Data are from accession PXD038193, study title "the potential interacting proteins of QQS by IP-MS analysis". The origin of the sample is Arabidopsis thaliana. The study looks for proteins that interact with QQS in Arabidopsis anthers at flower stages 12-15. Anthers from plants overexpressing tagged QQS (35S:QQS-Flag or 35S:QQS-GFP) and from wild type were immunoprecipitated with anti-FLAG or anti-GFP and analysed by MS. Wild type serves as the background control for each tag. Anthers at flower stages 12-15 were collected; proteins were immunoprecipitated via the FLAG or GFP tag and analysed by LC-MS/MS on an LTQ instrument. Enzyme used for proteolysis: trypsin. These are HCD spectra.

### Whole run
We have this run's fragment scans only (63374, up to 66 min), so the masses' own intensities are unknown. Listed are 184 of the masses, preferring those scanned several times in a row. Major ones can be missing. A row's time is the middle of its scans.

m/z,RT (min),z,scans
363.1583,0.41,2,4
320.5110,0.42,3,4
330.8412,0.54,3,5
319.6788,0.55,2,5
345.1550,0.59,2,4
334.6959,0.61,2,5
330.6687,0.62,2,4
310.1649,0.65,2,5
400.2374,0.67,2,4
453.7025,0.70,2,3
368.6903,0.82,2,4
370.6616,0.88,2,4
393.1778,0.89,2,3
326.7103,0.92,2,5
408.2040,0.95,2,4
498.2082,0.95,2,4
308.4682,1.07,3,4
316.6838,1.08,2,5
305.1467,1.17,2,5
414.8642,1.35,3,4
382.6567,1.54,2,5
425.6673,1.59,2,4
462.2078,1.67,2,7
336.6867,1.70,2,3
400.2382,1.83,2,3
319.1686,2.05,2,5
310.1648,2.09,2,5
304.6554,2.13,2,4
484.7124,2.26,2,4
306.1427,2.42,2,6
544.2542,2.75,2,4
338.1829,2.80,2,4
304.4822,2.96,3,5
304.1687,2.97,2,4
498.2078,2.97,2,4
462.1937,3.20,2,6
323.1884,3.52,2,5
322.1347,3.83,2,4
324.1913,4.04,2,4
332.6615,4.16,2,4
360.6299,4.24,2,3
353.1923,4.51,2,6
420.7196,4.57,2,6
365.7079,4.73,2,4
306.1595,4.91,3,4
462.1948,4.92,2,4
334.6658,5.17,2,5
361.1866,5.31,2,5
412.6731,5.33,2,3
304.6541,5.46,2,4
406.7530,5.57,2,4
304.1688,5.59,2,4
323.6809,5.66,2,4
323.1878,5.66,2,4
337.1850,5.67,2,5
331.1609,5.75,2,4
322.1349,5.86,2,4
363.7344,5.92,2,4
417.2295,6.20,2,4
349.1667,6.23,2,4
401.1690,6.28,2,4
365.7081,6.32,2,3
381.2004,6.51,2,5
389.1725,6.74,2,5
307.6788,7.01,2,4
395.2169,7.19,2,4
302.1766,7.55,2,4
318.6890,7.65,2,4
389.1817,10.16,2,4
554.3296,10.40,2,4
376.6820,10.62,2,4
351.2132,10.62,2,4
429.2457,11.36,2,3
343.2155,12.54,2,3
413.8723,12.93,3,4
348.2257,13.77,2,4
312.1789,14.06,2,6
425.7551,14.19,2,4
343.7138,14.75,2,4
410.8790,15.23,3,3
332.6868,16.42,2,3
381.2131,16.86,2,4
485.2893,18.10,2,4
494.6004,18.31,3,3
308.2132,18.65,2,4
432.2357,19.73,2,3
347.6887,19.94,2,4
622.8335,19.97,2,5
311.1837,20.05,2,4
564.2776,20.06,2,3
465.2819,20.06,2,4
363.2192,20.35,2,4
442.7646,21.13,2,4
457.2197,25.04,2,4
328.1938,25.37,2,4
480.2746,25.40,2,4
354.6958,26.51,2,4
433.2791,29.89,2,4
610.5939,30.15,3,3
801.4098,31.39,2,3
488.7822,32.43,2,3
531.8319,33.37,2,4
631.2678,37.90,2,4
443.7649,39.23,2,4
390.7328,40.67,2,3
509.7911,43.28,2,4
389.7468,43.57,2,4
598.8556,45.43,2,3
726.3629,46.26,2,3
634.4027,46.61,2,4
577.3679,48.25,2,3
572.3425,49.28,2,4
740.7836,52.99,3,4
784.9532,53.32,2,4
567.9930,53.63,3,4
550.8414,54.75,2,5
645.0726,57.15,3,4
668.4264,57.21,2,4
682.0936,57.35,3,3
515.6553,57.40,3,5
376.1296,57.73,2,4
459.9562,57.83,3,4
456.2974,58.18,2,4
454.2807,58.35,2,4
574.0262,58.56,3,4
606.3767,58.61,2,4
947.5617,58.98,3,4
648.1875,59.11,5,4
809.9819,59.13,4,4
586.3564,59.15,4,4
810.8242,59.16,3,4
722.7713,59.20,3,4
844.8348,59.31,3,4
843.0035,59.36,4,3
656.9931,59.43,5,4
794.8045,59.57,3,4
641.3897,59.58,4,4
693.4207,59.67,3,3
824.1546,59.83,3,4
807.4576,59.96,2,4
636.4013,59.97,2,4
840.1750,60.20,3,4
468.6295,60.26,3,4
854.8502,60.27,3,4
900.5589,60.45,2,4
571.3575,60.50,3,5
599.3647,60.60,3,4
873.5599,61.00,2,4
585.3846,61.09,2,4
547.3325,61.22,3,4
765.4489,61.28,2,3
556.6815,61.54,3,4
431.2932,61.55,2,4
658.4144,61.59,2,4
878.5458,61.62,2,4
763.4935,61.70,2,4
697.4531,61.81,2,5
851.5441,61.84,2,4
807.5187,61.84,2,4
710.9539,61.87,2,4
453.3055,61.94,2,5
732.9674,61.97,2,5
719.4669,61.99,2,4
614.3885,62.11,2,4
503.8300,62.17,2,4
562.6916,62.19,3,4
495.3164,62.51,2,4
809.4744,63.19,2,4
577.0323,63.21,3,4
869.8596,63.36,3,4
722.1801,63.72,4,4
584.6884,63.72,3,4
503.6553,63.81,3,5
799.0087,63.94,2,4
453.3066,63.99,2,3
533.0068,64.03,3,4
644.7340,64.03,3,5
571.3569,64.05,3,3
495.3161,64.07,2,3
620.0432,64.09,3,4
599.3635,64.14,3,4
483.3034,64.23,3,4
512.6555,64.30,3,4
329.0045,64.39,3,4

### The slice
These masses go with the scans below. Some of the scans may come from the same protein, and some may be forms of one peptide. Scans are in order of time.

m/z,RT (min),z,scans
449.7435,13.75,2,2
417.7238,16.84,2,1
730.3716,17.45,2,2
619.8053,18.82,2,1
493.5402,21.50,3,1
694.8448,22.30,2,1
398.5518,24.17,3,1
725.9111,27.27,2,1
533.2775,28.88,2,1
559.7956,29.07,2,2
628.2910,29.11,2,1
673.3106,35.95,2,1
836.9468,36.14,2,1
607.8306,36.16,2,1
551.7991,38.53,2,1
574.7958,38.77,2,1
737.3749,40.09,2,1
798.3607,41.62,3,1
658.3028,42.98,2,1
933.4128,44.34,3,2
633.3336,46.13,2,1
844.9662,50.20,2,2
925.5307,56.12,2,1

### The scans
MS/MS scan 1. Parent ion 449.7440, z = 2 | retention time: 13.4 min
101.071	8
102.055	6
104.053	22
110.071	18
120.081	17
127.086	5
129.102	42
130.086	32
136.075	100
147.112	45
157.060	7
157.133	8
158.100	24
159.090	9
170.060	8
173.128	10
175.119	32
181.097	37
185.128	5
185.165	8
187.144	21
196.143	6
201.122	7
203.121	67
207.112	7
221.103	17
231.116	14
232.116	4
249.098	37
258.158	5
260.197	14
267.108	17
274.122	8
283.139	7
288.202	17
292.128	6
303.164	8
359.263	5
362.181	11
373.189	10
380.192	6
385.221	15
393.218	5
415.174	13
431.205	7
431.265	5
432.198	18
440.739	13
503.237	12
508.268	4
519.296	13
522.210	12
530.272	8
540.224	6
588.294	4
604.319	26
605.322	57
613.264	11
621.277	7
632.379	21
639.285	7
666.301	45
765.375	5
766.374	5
Peptide call: EHLC(cam)VLK
Estimated confidence: secure, 99%
Source protein: Sucrose synthase 1 (SUS1, P49040) (or a close relative)
Peak identities: 102.055 = a1+, 110.071 = imm H, 129.102 = y1-H2O+, 130.086 = y1-NH3+, 147.112 = y1+, 249.098 = b2-H2O+, 260.197 = y2+, 267.108 = b2+, 359.263 = y3+, 362.181 = b3-H2O+, 373.189 = int LC(cam)V, 380.192 = b3+, 385.221 = y6++, 440.739 = precursor-H2O++, 519.296 = y4+, 522.210 = b4-H2O+, 540.224 = b4+, 621.277 = b5-H2O+, 632.379 = y5+, 639.285 = b5+

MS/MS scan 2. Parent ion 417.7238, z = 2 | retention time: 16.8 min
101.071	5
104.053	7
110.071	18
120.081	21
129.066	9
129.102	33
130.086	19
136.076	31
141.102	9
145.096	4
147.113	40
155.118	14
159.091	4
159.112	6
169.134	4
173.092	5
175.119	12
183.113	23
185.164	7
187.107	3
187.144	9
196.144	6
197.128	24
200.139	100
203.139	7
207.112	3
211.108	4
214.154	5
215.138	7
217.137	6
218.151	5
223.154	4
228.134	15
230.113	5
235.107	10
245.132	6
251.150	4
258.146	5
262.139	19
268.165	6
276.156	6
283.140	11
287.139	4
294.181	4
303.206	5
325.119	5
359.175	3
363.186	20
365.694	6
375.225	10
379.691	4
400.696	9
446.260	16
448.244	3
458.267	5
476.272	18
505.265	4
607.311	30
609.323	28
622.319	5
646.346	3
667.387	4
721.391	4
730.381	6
Peptide call: NLMLSEK
Estimated confidence: secure, 99%
Source protein: Sucrose synthase 1 (SUS1, P49040)
Peak identities: 104.053 = imm M, 129.102 = y1-H2O+, 130.086 = y1-NH3+, 147.113 = y1+, 200.139 = a2+, 211.108 = b2-NH3+, 228.134 = b2+, 258.146 = y2-H2O+, 276.156 = y2+, 359.175 = b3+, 363.186 = y3+, 476.272 = y4+, 607.311 = y5+

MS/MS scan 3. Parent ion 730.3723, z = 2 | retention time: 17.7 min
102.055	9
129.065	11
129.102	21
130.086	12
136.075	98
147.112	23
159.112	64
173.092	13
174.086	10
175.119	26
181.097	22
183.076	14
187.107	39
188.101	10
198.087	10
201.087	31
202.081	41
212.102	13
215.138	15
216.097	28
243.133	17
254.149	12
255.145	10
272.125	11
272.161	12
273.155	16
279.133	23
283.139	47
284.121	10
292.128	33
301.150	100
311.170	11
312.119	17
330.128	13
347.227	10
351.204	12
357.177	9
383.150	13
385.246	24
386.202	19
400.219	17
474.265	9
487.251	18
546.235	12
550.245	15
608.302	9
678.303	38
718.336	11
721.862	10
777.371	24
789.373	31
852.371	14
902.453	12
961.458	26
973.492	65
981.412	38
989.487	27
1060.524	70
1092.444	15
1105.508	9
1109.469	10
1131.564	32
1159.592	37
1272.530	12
Peptide call: NSVVSPVVGAGGDSSK
Estimated confidence: secure, 99%
Source protein: Serine/arginine-rich splicing factor RS2Z33 (RS2Z33, Q8VYA5)
Peak identities: 129.102 = y1-H2O+, 130.086 = y1-NH3+, 147.112 = y1+, 174.086 = a2+, 202.081 = b2+, 273.155 = a3+, 283.139 = b3-H2O+, 284.121 = b3-NH3+, 301.150 = b3+, 400.219 = b4+, 487.251 = b5+, 550.245 = y6+, 678.303 = y8+, 721.862 = precursor-NH3++, 777.371 = y9+, 973.492 = y11+, 1060.524 = y12+, 1159.592 = y13+
Probable second peptide in the scan: EAEAASLAEDAQQK [z=2] - 201.087 = b2+, 330.128 = b3+, 474.265 = y4+, 718.336 = y6+, 789.373 = y7+, 902.453 = y8+, 989.487 = y9+, 1131.564 = y11+

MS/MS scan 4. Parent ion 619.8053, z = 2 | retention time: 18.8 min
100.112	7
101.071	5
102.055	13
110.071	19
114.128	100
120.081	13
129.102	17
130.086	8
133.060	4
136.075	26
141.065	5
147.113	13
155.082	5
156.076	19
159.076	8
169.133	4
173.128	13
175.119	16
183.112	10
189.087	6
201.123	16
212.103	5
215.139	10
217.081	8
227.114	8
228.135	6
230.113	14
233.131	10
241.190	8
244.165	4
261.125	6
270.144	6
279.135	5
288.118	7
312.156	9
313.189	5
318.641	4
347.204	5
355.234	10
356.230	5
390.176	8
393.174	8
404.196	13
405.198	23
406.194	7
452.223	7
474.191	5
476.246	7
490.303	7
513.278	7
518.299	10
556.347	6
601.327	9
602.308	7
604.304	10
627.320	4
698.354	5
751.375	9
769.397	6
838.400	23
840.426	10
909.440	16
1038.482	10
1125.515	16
Peptide call: ISEASFQETAR
Estimated confidence: secure, 99%
Source protein: DNA-directed RNA polymerase subunit beta'' (rpoC2, P56764)
Peak identities: 101.071 = imm Q, 102.055 = imm E, 120.081 = imm F, 173.128 = a2+, 175.119 = y1+, 183.112 = b2-H2O+, 201.123 = b2+, 288.118 = int SEA, 312.156 = b3-H2O+, 347.204 = y3+, 476.246 = y4+, 604.304 = y5+, 751.375 = y6+, 838.400 = y7+, 909.440 = y8+, 1038.482 = y9+, 1125.515 = y10+

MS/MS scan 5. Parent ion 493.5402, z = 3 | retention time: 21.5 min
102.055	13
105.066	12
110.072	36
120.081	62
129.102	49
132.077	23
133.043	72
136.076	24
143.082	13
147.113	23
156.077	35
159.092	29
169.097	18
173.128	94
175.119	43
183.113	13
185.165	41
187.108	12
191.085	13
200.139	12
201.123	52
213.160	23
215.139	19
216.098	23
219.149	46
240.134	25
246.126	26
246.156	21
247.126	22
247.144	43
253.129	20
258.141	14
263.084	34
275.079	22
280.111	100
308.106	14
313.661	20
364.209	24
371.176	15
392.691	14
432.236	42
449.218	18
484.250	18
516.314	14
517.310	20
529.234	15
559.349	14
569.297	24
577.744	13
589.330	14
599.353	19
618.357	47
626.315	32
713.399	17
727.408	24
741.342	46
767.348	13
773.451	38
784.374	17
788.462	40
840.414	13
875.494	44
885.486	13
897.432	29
Peptide call: C(cam)FNC(cam)GVDGHWAR
Estimated confidence: secure, 99%
Source protein: Serine/arginine-rich splicing factor RS2Z33 (RS2Z33, Q8VYA5) (or a close relative)
Peak identities: 110.072 = imm H, 120.081 = imm F, 133.043 = a1+, 159.092 = imm W, 175.119 = y1+, 246.156 = y2+, 280.111 = a2+, 308.106 = b2+, 313.661 = y5++, 371.176 = y6++, 432.236 = y3+, 449.218 = y8++, 529.234 = y9++, 569.297 = y4+, 577.744 = y10-NH3++, 626.315 = y5+, 741.342 = y6+, 840.414 = y7+, 897.432 = y8+

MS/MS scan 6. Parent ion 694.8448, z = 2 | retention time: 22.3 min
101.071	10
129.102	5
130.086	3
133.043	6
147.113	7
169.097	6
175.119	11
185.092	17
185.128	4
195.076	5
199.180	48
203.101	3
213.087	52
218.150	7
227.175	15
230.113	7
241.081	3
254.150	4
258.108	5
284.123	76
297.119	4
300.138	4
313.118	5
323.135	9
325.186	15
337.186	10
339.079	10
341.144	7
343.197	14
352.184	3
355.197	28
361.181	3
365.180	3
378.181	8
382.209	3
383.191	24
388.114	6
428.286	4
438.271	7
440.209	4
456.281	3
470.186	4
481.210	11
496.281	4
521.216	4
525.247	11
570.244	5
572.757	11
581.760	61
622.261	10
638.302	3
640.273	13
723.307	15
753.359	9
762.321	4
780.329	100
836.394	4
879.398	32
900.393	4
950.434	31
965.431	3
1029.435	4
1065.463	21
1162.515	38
Peptide call: LLPDAVGTTC(cam)GER
Estimated confidence: secure, 99%
Source protein: Sucrose synthase 1 (SUS1, P49040)
Peak identities: 133.043 = imm C(cam), 175.119 = y1+, 185.092 = int PD-CO, 199.180 = a2+, 203.101 = int TT, 213.087 = int PD, 227.175 = b2+, 284.123 = int PDA, 361.181 = y3+, 383.191 = int PDAV, 521.216 = y4+, 572.757 = y11-H2O++, 581.760 = y11++, 622.261 = y5+, 638.302 = y12++, 723.307 = y6+, 762.321 = y7-H2O+, 780.329 = y7+, 879.398 = y8+, 950.434 = y9+, 1065.463 = y10+, 1162.515 = y11+

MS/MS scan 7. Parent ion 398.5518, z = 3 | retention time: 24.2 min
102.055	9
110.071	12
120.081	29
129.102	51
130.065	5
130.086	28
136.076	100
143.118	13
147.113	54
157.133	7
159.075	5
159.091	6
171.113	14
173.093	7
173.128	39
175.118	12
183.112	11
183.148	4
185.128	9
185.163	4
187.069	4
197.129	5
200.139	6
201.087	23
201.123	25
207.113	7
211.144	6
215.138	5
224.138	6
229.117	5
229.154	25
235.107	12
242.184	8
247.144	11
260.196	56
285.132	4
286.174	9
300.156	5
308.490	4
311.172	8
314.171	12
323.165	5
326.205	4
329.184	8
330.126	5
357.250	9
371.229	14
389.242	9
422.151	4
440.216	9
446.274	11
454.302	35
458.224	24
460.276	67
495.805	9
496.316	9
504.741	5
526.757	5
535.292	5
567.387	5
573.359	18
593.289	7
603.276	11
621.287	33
Peptide call: KAEEYLAELK
Estimated confidence: secure, 99%
Source protein: Sucrose synthase 1 (SUS1, P49040)
Peak identities: 102.055 = imm E, 129.102 = y1-H2O+, 130.086 = y1-NH3+, 136.076 = imm Y, 147.113 = y1+, 157.133 = int LA-CO, 173.093 = int AE-CO, 183.112 = b2-NH3+, 185.128 = int LA, 200.139 = b2+, 201.087 = int AE, 242.184 = y2-H2O+, 260.196 = y2+, 311.172 = b3-H2O+, 314.171 = int LAE, 329.184 = b3+, 330.126 = int AEE, 371.229 = y3-H2O+, 389.242 = y3+, 440.216 = b4-H2O+, 458.224 = b4+, 460.276 = y4+, 573.359 = y5+, 593.289 = a5+, 603.276 = b5-H2O+, 621.287 = b5+

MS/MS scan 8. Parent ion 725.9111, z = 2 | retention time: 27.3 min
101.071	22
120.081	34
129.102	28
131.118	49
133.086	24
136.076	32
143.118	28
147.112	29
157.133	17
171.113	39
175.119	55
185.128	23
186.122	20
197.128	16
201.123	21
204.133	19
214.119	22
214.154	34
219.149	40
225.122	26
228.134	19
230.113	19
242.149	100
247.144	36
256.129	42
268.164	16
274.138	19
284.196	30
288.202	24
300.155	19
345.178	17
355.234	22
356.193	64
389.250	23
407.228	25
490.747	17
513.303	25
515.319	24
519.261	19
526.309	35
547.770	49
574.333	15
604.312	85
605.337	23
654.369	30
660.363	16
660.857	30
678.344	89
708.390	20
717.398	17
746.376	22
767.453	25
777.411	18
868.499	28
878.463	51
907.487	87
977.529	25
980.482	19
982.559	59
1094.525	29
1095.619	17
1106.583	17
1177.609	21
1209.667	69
Peptide call: IQNLNTLQHTLR
Estimated confidence: secure, 99%
Source protein: Sucrose synthase 1 (SUS1, P49040)
Peak identities: 101.071 = imm Q, 175.119 = y1+, 214.154 = a2+, 225.122 = b2-NH3+, 242.149 = b2+, 288.202 = y2+, 356.193 = b3+, 389.250 = y3+, 526.309 = y4+, 605.337 = y10++, 654.369 = y5+, 660.363 = y11-H2O++, 660.857 = y11-NH3++, 717.398 = precursor-NH3++, 767.453 = y6+, 868.499 = y7+, 1095.619 = y9+, 1209.667 = y10+

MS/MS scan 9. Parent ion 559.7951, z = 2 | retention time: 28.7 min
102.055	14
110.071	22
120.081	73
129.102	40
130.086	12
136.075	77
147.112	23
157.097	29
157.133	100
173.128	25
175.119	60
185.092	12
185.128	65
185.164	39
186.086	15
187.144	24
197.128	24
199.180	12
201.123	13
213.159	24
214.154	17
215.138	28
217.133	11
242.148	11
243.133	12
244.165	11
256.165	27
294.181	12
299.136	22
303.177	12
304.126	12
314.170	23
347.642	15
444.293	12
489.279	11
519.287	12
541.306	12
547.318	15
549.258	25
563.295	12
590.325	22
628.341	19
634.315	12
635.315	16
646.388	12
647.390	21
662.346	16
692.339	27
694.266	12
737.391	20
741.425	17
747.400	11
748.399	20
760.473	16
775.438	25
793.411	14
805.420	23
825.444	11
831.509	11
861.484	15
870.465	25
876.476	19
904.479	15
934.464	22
Peptide call: ALEIEM(ox)LQR
Estimated confidence: secure, 99%
Source protein: Sucrose synthase 1 (SUS1, P49040)
Peak identities: 102.055 = imm E, 157.133 = a2+, 175.119 = y1+, 185.128 = b2+, 303.177 = y2+, 314.170 = b3+, 563.295 = y4+, 628.341 = y5-CH4SO+, 692.339 = y5+, 741.425 = y6-CH4SO+, 805.420 = y6+, 870.465 = y7-CH4SO+, 934.464 = y7+

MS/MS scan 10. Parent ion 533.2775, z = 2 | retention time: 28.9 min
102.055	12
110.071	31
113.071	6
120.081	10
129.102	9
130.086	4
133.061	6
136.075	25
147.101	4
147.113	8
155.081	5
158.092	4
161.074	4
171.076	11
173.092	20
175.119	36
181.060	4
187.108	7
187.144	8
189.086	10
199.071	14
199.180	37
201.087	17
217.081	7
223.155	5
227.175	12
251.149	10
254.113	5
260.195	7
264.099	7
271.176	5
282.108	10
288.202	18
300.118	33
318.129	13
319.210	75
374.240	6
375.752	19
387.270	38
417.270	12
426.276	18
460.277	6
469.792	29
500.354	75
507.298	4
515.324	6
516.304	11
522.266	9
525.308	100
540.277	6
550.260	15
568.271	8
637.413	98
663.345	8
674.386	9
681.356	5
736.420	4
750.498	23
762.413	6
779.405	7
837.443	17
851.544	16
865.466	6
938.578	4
Compared with scan 7, the neutral mass is about 128.09 Da lighter. The peaks in common include that scan's y1+, y2+ and y4+. Moved by the same mass: that scan's b3+ to 201.087 (b2+ here).
Peptide call: AEEYLAELK
Estimated confidence: probable, 90%
Source protein: Sucrose synthase 1 (SUS1, P49040)
Peak identities: 102.055 = imm E, 129.102 = y1-H2O+, 130.086 = y1-NH3+, 136.075 = imm Y, 147.113 = y1+, 173.092 = a2+, 201.087 = b2+, 260.195 = y2+, 460.277 = y4+, 736.420 = y6+, 865.466 = y7+

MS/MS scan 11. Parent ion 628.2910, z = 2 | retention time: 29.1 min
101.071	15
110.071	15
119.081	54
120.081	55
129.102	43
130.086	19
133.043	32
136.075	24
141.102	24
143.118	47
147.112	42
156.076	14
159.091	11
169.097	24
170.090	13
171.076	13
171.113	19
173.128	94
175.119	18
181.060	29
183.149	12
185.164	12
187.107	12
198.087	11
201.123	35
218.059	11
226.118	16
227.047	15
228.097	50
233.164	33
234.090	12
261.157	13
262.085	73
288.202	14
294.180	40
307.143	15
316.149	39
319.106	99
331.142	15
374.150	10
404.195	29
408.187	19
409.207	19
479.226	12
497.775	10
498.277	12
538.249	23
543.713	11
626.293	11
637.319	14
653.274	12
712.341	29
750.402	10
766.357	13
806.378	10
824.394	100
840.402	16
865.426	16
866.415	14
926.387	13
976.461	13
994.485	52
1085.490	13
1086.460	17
Peptide call: TC(cam)GLPTFATC(cam)K
Estimated confidence: secure, 99%
Source protein: Sucrose synthase 1 (SUS1, P49040)
Peak identities: 120.081 = imm F, 129.102 = y1-H2O+, 130.086 = y1-NH3+, 133.043 = imm C(cam), 147.112 = y1+, 234.090 = a2+, 262.085 = b2+, 307.143 = y2+, 319.106 = b3+, 331.142 = int C(cam)GL, 408.187 = y3+, 479.226 = y4+, 626.293 = y5+, 806.378 = y7-H2O+, 824.394 = y7+

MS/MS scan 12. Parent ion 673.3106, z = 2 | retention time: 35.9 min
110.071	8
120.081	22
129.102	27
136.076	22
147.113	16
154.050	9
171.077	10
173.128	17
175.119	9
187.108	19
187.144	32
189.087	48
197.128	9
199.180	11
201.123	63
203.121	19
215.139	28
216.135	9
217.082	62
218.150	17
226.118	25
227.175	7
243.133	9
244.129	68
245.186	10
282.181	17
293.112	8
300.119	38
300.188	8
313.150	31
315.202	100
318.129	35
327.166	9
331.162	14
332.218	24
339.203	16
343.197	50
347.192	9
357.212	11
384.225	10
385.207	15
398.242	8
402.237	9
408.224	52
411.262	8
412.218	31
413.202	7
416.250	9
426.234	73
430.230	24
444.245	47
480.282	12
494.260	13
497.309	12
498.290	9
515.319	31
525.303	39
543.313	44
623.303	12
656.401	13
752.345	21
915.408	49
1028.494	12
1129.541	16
Peptide call: SETLYEEFEAK
Estimated confidence: secure, 99%
Source protein: Sucrose synthase 1 (SUS1, P49040)
Peak identities: 120.081 = imm F, 129.102 = y1-H2O+, 136.076 = imm Y, 147.113 = y1+, 189.087 = a2+, 201.123 = y2-NH3+, 217.082 = b2+, 218.150 = y2+, 300.119 = b3-H2O+, 318.129 = b3+, 347.192 = y3+, 413.202 = b4-H2O+, 494.260 = y4+, 623.303 = y5+, 752.345 = y6+, 915.408 = y7+, 1028.494 = y8+, 1129.541 = y9+

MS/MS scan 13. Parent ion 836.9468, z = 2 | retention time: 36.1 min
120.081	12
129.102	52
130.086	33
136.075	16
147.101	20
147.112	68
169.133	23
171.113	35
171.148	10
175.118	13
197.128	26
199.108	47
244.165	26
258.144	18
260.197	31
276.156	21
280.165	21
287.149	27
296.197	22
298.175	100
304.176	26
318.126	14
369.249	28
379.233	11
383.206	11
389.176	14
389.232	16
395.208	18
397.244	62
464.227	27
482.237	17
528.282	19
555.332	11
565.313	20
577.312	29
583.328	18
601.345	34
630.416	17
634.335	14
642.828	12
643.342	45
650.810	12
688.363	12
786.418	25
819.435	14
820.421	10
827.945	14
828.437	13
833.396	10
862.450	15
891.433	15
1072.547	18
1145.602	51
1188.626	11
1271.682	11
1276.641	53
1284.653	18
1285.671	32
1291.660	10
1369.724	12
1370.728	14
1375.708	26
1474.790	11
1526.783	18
Peptide call: TPVVMGDEVDKEILK
Estimated confidence: secure, 99%
Source protein: T-complex protein 1 subunit zeta 2 (CCT6B, Q8L7N0)
Peak identities: 129.102 = y1-H2O+, 130.086 = y1-NH3+, 147.112 = y1+, 169.133 = int PV-CO, 171.113 = a2+, 197.128 = int PV, 199.108 = b2+, 258.144 = int KE, 260.197 = y2+, 280.165 = b3-H2O+, 296.197 = int PVV, 298.175 = b3+, 369.249 = a4+, 379.233 = b4-H2O+, 397.244 = b4+, 528.282 = b5+, 630.416 = y5+, 650.810 = b12++, 688.363 = y12++, 786.418 = y14++, 827.945 = precursor-H2O++, 828.437 = precursor-NH3++, 1145.602 = y10+, 1276.641 = y11+, 1375.708 = y12+, 1474.790 = y13+, 1526.783 = b14+

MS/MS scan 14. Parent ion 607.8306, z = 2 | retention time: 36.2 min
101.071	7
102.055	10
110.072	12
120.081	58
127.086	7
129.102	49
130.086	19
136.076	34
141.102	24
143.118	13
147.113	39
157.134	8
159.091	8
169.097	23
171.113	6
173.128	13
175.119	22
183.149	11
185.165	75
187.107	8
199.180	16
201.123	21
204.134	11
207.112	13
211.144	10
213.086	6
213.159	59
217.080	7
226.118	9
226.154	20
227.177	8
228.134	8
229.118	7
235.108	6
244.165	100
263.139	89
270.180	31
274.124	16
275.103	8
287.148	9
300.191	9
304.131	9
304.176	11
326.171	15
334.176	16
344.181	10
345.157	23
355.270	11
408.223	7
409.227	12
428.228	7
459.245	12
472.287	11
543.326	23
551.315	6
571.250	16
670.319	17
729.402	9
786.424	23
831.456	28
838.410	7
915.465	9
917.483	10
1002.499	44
Peptide call: VLSEGWASPLR
Estimated confidence: secure, 99%
Source protein: ATP-sulfurylase 3, chloroplastic (APS3, O23324)
Peak identities: 102.055 = imm E, 159.091 = imm W, 175.119 = y1+, 185.165 = a2+, 213.159 = b2+, 300.191 = b3+, 345.157 = int WAS, 472.287 = y4+, 543.326 = y5+, 729.402 = y6+, 786.424 = y7+, 915.465 = y8+, 1002.499 = y9+

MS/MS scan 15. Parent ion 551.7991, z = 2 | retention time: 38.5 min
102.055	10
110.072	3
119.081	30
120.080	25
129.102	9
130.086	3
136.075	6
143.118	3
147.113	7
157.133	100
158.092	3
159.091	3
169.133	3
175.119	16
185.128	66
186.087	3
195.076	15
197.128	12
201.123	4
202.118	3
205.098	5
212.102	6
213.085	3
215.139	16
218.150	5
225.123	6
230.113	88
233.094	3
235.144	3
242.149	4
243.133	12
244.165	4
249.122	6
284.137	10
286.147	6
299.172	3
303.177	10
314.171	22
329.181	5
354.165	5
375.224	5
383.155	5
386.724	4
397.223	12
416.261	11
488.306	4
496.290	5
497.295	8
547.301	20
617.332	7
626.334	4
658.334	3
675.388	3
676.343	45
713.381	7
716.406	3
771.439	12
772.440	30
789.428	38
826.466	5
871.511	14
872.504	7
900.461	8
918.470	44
Against scan 9, the neutral mass is about 15.99 Da lighter. Recurring here: that scan's b2+, b3+, y1+ and y2+. Moved by the same mass: that scan's y4+ to 547.301, y5+ to 676.343, y6+ to 789.428, y7+ to 918.470.
Peptide call: ALEIEMLQR
Estimated confidence: secure, 99%
Source protein: Sucrose synthase 1 (SUS1, P49040)
Peak identities: 102.055 = imm E, 157.133 = a2+, 158.092 = y1-NH3+, 175.119 = y1+, 185.128 = b2+, 215.139 = int LE-CO, 225.123 = int LE-H2O, 242.149 = int LQ, 243.133 = int LE, 286.147 = y2-NH3+, 303.177 = y2+, 314.171 = b3+, 416.261 = y3+, 547.301 = y4+, 658.334 = y5-H2O+, 676.343 = y5+, 789.428 = y6+, 900.461 = y7-H2O+, 918.470 = y7+
Probable second peptide in the scan: TQVPWLVEK [z=2] - 147.113 = y1+, 230.113 = b2+, 329.181 = b3+, 375.224 = y3+, 488.306 = y4+, 771.439 = y6+

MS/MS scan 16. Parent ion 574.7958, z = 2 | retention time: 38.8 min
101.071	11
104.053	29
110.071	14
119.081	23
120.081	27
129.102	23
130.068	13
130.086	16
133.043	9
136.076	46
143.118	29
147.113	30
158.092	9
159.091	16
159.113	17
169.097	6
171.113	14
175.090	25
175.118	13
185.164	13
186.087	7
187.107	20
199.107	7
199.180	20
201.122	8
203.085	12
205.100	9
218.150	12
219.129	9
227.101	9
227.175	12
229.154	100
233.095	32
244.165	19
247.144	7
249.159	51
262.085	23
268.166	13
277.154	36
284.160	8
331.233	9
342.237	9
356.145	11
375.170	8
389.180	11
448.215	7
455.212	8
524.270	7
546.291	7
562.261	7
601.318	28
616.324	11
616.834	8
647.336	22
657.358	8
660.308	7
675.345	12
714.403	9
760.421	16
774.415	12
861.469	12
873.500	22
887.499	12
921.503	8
Peptide call: TC(cam)LVLNWDK
Estimated confidence: probable, 90%
Source protein: DNA-directed RNA polymerase subunit beta'' (rpoC2, P56764)
Peak identities: 129.102 = y1-H2O+, 130.086 = y1-NH3+, 133.043 = imm C(cam), 147.113 = y1+, 159.091 = imm W, 262.085 = b2+, 375.170 = b3+, 448.215 = y3+, 524.270 = y8++, 562.261 = y4+, 675.345 = y5+, 774.415 = y6+, 887.499 = y7+

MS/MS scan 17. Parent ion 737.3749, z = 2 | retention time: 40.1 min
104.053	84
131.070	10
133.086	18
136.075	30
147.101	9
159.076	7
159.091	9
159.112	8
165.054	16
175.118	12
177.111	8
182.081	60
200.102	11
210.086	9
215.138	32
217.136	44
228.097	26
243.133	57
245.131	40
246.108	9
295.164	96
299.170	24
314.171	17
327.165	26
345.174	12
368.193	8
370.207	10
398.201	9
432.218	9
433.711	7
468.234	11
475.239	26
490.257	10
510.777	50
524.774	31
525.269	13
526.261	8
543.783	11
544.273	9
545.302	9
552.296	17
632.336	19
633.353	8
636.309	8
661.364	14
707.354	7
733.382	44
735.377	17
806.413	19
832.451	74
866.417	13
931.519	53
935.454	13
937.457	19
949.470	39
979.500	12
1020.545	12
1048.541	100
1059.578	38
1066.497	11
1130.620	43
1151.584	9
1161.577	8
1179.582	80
Peptide call: IEAPIHSSNVMLY
Estimated confidence: secure, 99%
Source protein: Large ribosomal subunit protein uL24c (RPL24, P92959)
Peak identities: 104.053 = imm M, 136.075 = imm Y, 182.081 = y1+, 215.138 = a2+, 217.136 = int ML-CO, 243.133 = b2+, 245.131 = int ML, 295.164 = y2+, 314.171 = b3+, 475.239 = b9++, 524.774 = b10++, 525.269 = y4+, 636.309 = int PIHSSN, 661.364 = b6+, 949.470 = b9+, 1020.545 = a10+, 1048.541 = b10+, 1151.584 = a11+, 1161.577 = b11-H2O+, 1179.582 = b11+

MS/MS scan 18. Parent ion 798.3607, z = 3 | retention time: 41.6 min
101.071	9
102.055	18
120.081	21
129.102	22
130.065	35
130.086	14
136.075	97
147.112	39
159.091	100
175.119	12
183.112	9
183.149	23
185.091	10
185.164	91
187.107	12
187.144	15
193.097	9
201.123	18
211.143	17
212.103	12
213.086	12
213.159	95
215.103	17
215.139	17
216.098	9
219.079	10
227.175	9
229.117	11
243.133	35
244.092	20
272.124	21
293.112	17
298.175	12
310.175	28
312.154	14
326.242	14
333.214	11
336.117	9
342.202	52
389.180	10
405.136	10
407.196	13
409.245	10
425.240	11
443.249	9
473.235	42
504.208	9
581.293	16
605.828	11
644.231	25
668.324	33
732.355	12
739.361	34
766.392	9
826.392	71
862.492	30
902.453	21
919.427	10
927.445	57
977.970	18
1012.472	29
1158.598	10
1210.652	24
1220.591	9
Peptide call: VDGYSPIYNENEWSASGDVYK
Estimated confidence: secure, 99%
Source protein: Photosystem II 10 kDa polypeptide, chloroplastic (PSBR, P27202)
Peak identities: 102.055 = imm E, 129.102 = y1-H2O+, 130.086 = y1-NH3+, 136.075 = imm Y, 147.112 = y1+, 159.091 = imm W, 187.107 = a2+, 215.103 = b2+, 216.098 = int ASG, 272.124 = b3+, 298.175 = int SPI, 310.175 = y2+, 336.117 = int DGY, 409.245 = y3+, 504.208 = b5-H2O+, 581.293 = y5+, 668.324 = y6+, 732.355 = b7+, 739.361 = y7+, 826.392 = y8+, 1012.472 = y9+

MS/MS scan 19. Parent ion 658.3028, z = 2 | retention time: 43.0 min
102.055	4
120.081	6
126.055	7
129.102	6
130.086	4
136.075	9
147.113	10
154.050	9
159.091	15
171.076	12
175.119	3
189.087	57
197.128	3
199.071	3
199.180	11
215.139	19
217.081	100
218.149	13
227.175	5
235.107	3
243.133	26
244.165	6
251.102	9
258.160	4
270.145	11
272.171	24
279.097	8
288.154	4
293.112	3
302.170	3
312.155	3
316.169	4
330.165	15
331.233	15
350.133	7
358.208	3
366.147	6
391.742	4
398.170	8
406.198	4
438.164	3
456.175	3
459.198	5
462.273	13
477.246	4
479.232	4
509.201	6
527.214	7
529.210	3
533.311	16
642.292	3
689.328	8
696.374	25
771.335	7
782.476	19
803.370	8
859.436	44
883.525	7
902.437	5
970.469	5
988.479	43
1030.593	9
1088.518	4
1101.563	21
Peptide call: DYAFVEFGDPR
Estimated confidence: uncertain, 50%
Source protein: Serine/arginine-rich splicing factor RS2Z33 (RS2Z33, Q8VYA5), if the peptide is right
Peak identities: 102.055 = imm E, 120.081 = imm F, 136.075 = imm Y, 175.119 = y1+, 251.102 = a2+, 272.171 = y2+, 279.097 = b2+, 350.133 = b3+

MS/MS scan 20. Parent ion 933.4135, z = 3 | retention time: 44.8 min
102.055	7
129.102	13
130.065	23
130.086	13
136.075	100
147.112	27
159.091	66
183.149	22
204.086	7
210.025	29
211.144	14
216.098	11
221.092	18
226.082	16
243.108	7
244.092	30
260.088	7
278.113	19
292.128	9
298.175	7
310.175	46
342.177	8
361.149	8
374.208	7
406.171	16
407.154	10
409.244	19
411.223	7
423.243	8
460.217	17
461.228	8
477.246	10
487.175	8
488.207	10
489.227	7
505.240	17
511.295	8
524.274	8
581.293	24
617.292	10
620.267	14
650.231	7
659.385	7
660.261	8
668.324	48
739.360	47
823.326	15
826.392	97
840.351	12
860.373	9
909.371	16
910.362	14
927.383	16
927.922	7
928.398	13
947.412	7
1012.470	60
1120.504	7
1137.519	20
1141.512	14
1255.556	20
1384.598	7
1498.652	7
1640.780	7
Against scan 18, the neutral mass is about 405.16 Da heavier. Recurring here: scan 18's y1+, y2+, y3+, y5+, y6+, y7+, y8+ and y9+. Moved by the same mass: scan 18's b2+ to 620.267 (b6+ here), b7+ to 1137.519 (b11+ here).
Peptide call: YGANVDGYSPIYNENEWSASGDVYK
Estimated confidence: secure, 99%
Source protein: Photosystem II 10 kDa polypeptide, chloroplastic (PSBR, P27202)
Peak identities: 102.055 = imm E, 129.102 = y1-H2O+, 130.086 = y1-NH3+, 136.075 = imm Y, 147.112 = y1+, 159.091 = imm W, 183.149 = int PI-CO, 211.144 = int PI, 216.098 = int ASG, 221.092 = b2+, 226.082 = int NE-H2O, 243.108 = int GAN, 244.092 = int NE, 260.088 = int SGD, 278.113 = int YN, 292.128 = b3+, 298.175 = int SPI, 310.175 = y2+, 342.177 = int GANV, 374.208 = int PIY, 406.171 = b4+, 407.154 = int YNE, 409.244 = y3+, 477.246 = a5+, 487.175 = int NENE, 505.240 = b5+, 524.274 = y4+, 581.293 = y5+, 617.292 = int PIYNE, 620.267 = b6+, 660.261 = b7-NH3+, 668.324 = y6+, 739.360 = y7+, 823.326 = b8-NH3+, 826.392 = y8+, 840.351 = b8+, 909.371 = b9-H2O+, 910.362 = b9-NH3+, 927.383 = b9+, 1012.470 = y9+, 1137.519 = b11+, 1141.512 = y10+, 1255.556 = y11+, 1384.598 = y12+, 1498.652 = y13+

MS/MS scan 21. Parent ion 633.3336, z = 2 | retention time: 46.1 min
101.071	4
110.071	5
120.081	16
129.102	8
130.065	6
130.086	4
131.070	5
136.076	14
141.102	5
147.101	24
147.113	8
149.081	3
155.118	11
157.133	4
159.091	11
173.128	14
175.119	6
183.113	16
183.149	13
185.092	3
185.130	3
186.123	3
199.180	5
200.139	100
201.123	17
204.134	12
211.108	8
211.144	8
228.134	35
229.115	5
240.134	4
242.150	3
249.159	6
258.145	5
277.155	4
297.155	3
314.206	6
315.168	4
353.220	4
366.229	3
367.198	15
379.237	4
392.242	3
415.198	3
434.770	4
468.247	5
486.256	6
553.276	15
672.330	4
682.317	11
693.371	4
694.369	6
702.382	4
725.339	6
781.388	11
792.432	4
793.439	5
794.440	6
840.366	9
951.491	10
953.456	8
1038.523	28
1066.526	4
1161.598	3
Peptide call: NLSGLVEWYGK
Estimated confidence: secure, 99%
Source protein: Sucrose synthase 1 (SUS1, P49040) (or a close relative)
Peak identities: 129.102 = y1-H2O+, 130.086 = y1-NH3+, 136.076 = imm Y, 147.113 = y1+, 159.091 = imm W, 173.128 = int LS-CO, 183.113 = int LS-H2O, 186.123 = y2-H2O+, 200.139 = a2+, 201.123 = int LS, 204.134 = y2+, 211.108 = b2-NH3+, 228.134 = b2+, 240.134 = int LSG-H2O, 258.145 = int LSG, 297.155 = b3-H2O+, 315.168 = b3+, 367.198 = y3+, 415.198 = int VEW, 468.247 = b5-NH3+, 553.276 = y4+, 682.317 = y5+, 781.388 = y6+, 951.491 = y8+, 1038.523 = y9+

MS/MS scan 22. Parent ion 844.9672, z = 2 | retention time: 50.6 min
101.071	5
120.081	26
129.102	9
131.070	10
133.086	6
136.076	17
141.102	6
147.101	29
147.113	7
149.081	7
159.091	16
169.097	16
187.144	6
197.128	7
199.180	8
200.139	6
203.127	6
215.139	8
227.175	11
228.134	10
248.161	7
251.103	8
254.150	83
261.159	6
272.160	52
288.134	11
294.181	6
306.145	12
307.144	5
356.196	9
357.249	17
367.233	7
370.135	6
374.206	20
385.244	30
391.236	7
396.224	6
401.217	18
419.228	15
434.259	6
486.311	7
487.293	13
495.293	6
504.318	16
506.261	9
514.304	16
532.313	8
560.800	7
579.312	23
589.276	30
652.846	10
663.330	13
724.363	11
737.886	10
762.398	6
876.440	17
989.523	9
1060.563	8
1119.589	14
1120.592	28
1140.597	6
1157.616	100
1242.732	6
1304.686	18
Peptide call: GTLLFPAINVNDSVTK
Estimated confidence: secure, 99%
Source protein: Adenosylhomocysteinase 1 (SAHH1, O23255)
Peak identities: 120.081 = imm F, 129.102 = y1-H2O+, 141.102 = int PA-CO, 147.113 = y1+, 169.097 = int PA, 187.144 = int TL-CO, 197.128 = int TL-H2O, 199.180 = int LL-CO, 200.139 = int IN-CO, 215.139 = int TL, 227.175 = int LL, 228.134 = int IN, 248.161 = y2+, 254.150 = b3-H2O+, 261.159 = int LF, 272.160 = b3+, 357.249 = a4+, 367.233 = b4-H2O+, 385.244 = b4+, 396.224 = int PAIN, 434.259 = y4+, 495.293 = int PAINV, 504.318 = a5+, 514.304 = b5-H2O+, 532.313 = b5+, 579.312 = y11++, 652.846 = y12++, 663.330 = y6+, 762.398 = y7+, 876.440 = y8+, 989.523 = y9+, 1060.563 = y10+, 1140.597 = y11-NH3+, 1157.616 = y11+, 1304.686 = y12+

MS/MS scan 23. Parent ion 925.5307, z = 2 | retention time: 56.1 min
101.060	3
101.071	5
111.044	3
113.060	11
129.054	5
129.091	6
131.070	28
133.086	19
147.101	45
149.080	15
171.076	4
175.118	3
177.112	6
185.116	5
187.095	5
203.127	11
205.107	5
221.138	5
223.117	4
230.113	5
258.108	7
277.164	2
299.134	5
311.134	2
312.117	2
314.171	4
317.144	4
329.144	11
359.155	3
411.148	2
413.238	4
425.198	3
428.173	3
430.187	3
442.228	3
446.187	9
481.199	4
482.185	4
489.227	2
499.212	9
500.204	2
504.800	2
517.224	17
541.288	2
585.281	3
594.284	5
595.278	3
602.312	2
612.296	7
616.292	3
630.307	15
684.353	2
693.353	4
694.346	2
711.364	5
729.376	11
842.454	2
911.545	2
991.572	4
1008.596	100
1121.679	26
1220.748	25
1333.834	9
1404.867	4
Peptide call: STQEAIVLPPWVALAVR
Estimated confidence: secure, 99%
Source protein: Sucrose synthase 1 (SUS1, P49040)
Peak identities: 101.071 = imm Q, 171.076 = b2-H2O+, 175.118 = y1+, 230.113 = int TQ, 258.108 = int QE, 299.134 = b3-H2O+, 311.134 = int QEA-H2O, 314.171 = int EAI, 317.144 = b3+, 329.144 = int QEA, 359.155 = int TQE, 413.238 = int EAIV, 428.173 = b4-H2O+, 442.228 = int QEAI, 446.187 = b4+, 489.227 = a5+, 499.212 = b5-H2O+, 504.800 = y9++, 517.224 = b5+, 602.312 = a6+, 612.296 = b6-H2O+, 630.307 = b6+, 711.364 = b7-H2O+, 729.376 = b7+, 842.454 = b8+, 911.545 = y8+, 991.572 = y9-NH3+, 1008.596 = y9+, 1121.679 = y10+, 1220.748 = y11+, 1333.834 = y12+, 1404.867 = y13+

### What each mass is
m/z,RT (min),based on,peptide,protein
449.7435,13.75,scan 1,EHLC(cam)VLK,SUS1 (or a close relative)
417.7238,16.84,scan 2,NLMLSEK,SUS1
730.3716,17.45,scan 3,NSVVSPVVGAGGDSSK,RS2Z33
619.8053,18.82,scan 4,ISEASFQETAR,rpoC2
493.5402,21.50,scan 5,C(cam)FNC(cam)GVDGHWAR,RS2Z33 (or a close relative)
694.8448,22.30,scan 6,LLPDAVGTTC(cam)GER,SUS1
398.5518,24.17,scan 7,KAEEYLAELK,SUS1
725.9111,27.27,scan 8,IQNLNTLQHTLR,SUS1
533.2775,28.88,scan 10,AEEYLAELK,SUS1
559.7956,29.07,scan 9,ALEIEM(ox)LQR,SUS1
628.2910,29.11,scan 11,TC(cam)GLPTFATC(cam)K,SUS1
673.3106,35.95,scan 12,SETLYEEFEAK,SUS1
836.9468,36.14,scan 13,TPVVMGDEVDKEILK,CCT6B
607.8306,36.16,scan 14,VLSEGWASPLR,APS3
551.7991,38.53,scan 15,ALEIEMLQR,SUS1
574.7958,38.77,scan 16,TC(cam)LVLNWDK,rpoC2
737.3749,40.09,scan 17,IEAPIHSSNVMLY,RPL24
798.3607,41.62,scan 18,VDGYSPIYNENEWSASGDVYK,PSBR
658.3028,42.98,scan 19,DYAFVEFGDPR (uncertain),"RS2Z33, if the peptide is right"
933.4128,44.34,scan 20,YGANVDGYSPIYNENEWSASGDVYK,PSBR
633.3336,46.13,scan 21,NLSGLVEWYGK,SUS1 (or a close relative)
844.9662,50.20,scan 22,GTLLFPAINVNDSVTK,SAHH1
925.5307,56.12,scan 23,STQEAIVLPPWVALAVR,SUS1

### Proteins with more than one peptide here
- Scans 1, 2, 6, 7, 8, 9, 10, 11, 12, 15, 21 and 23: 11 peptides of Sucrose synthase 1 (SUS1, P49040). These scans cover residues 75-91, 193-232, 314-322, 340-352, 562-568, 586-596 and 686-696 of its 808 residues. 2 of the peptides could also come from a close relative.
- Scans 3 and 5: 2 peptides of Serine/arginine-rich splicing factor RS2Z33 (RS2Z33, Q8VYA5). These scans cover residues 101-112 and 252-267 of its 290 residues. 1 of the peptides could also come from a close relative. Scan 19 may belong here too.
- Scans 4 and 16: 2 peptides of DNA-directed RNA polymerase subunit beta'' (rpoC2, P56764). These scans cover residues 835-843 and 1280-1290 of its 1376 residues.
- Scans 18 and 20: 2 peptides of Photosystem II 10 kDa polypeptide, chloroplastic (PSBR, P27202). These scans cover residues 84-108 of its 140 residues.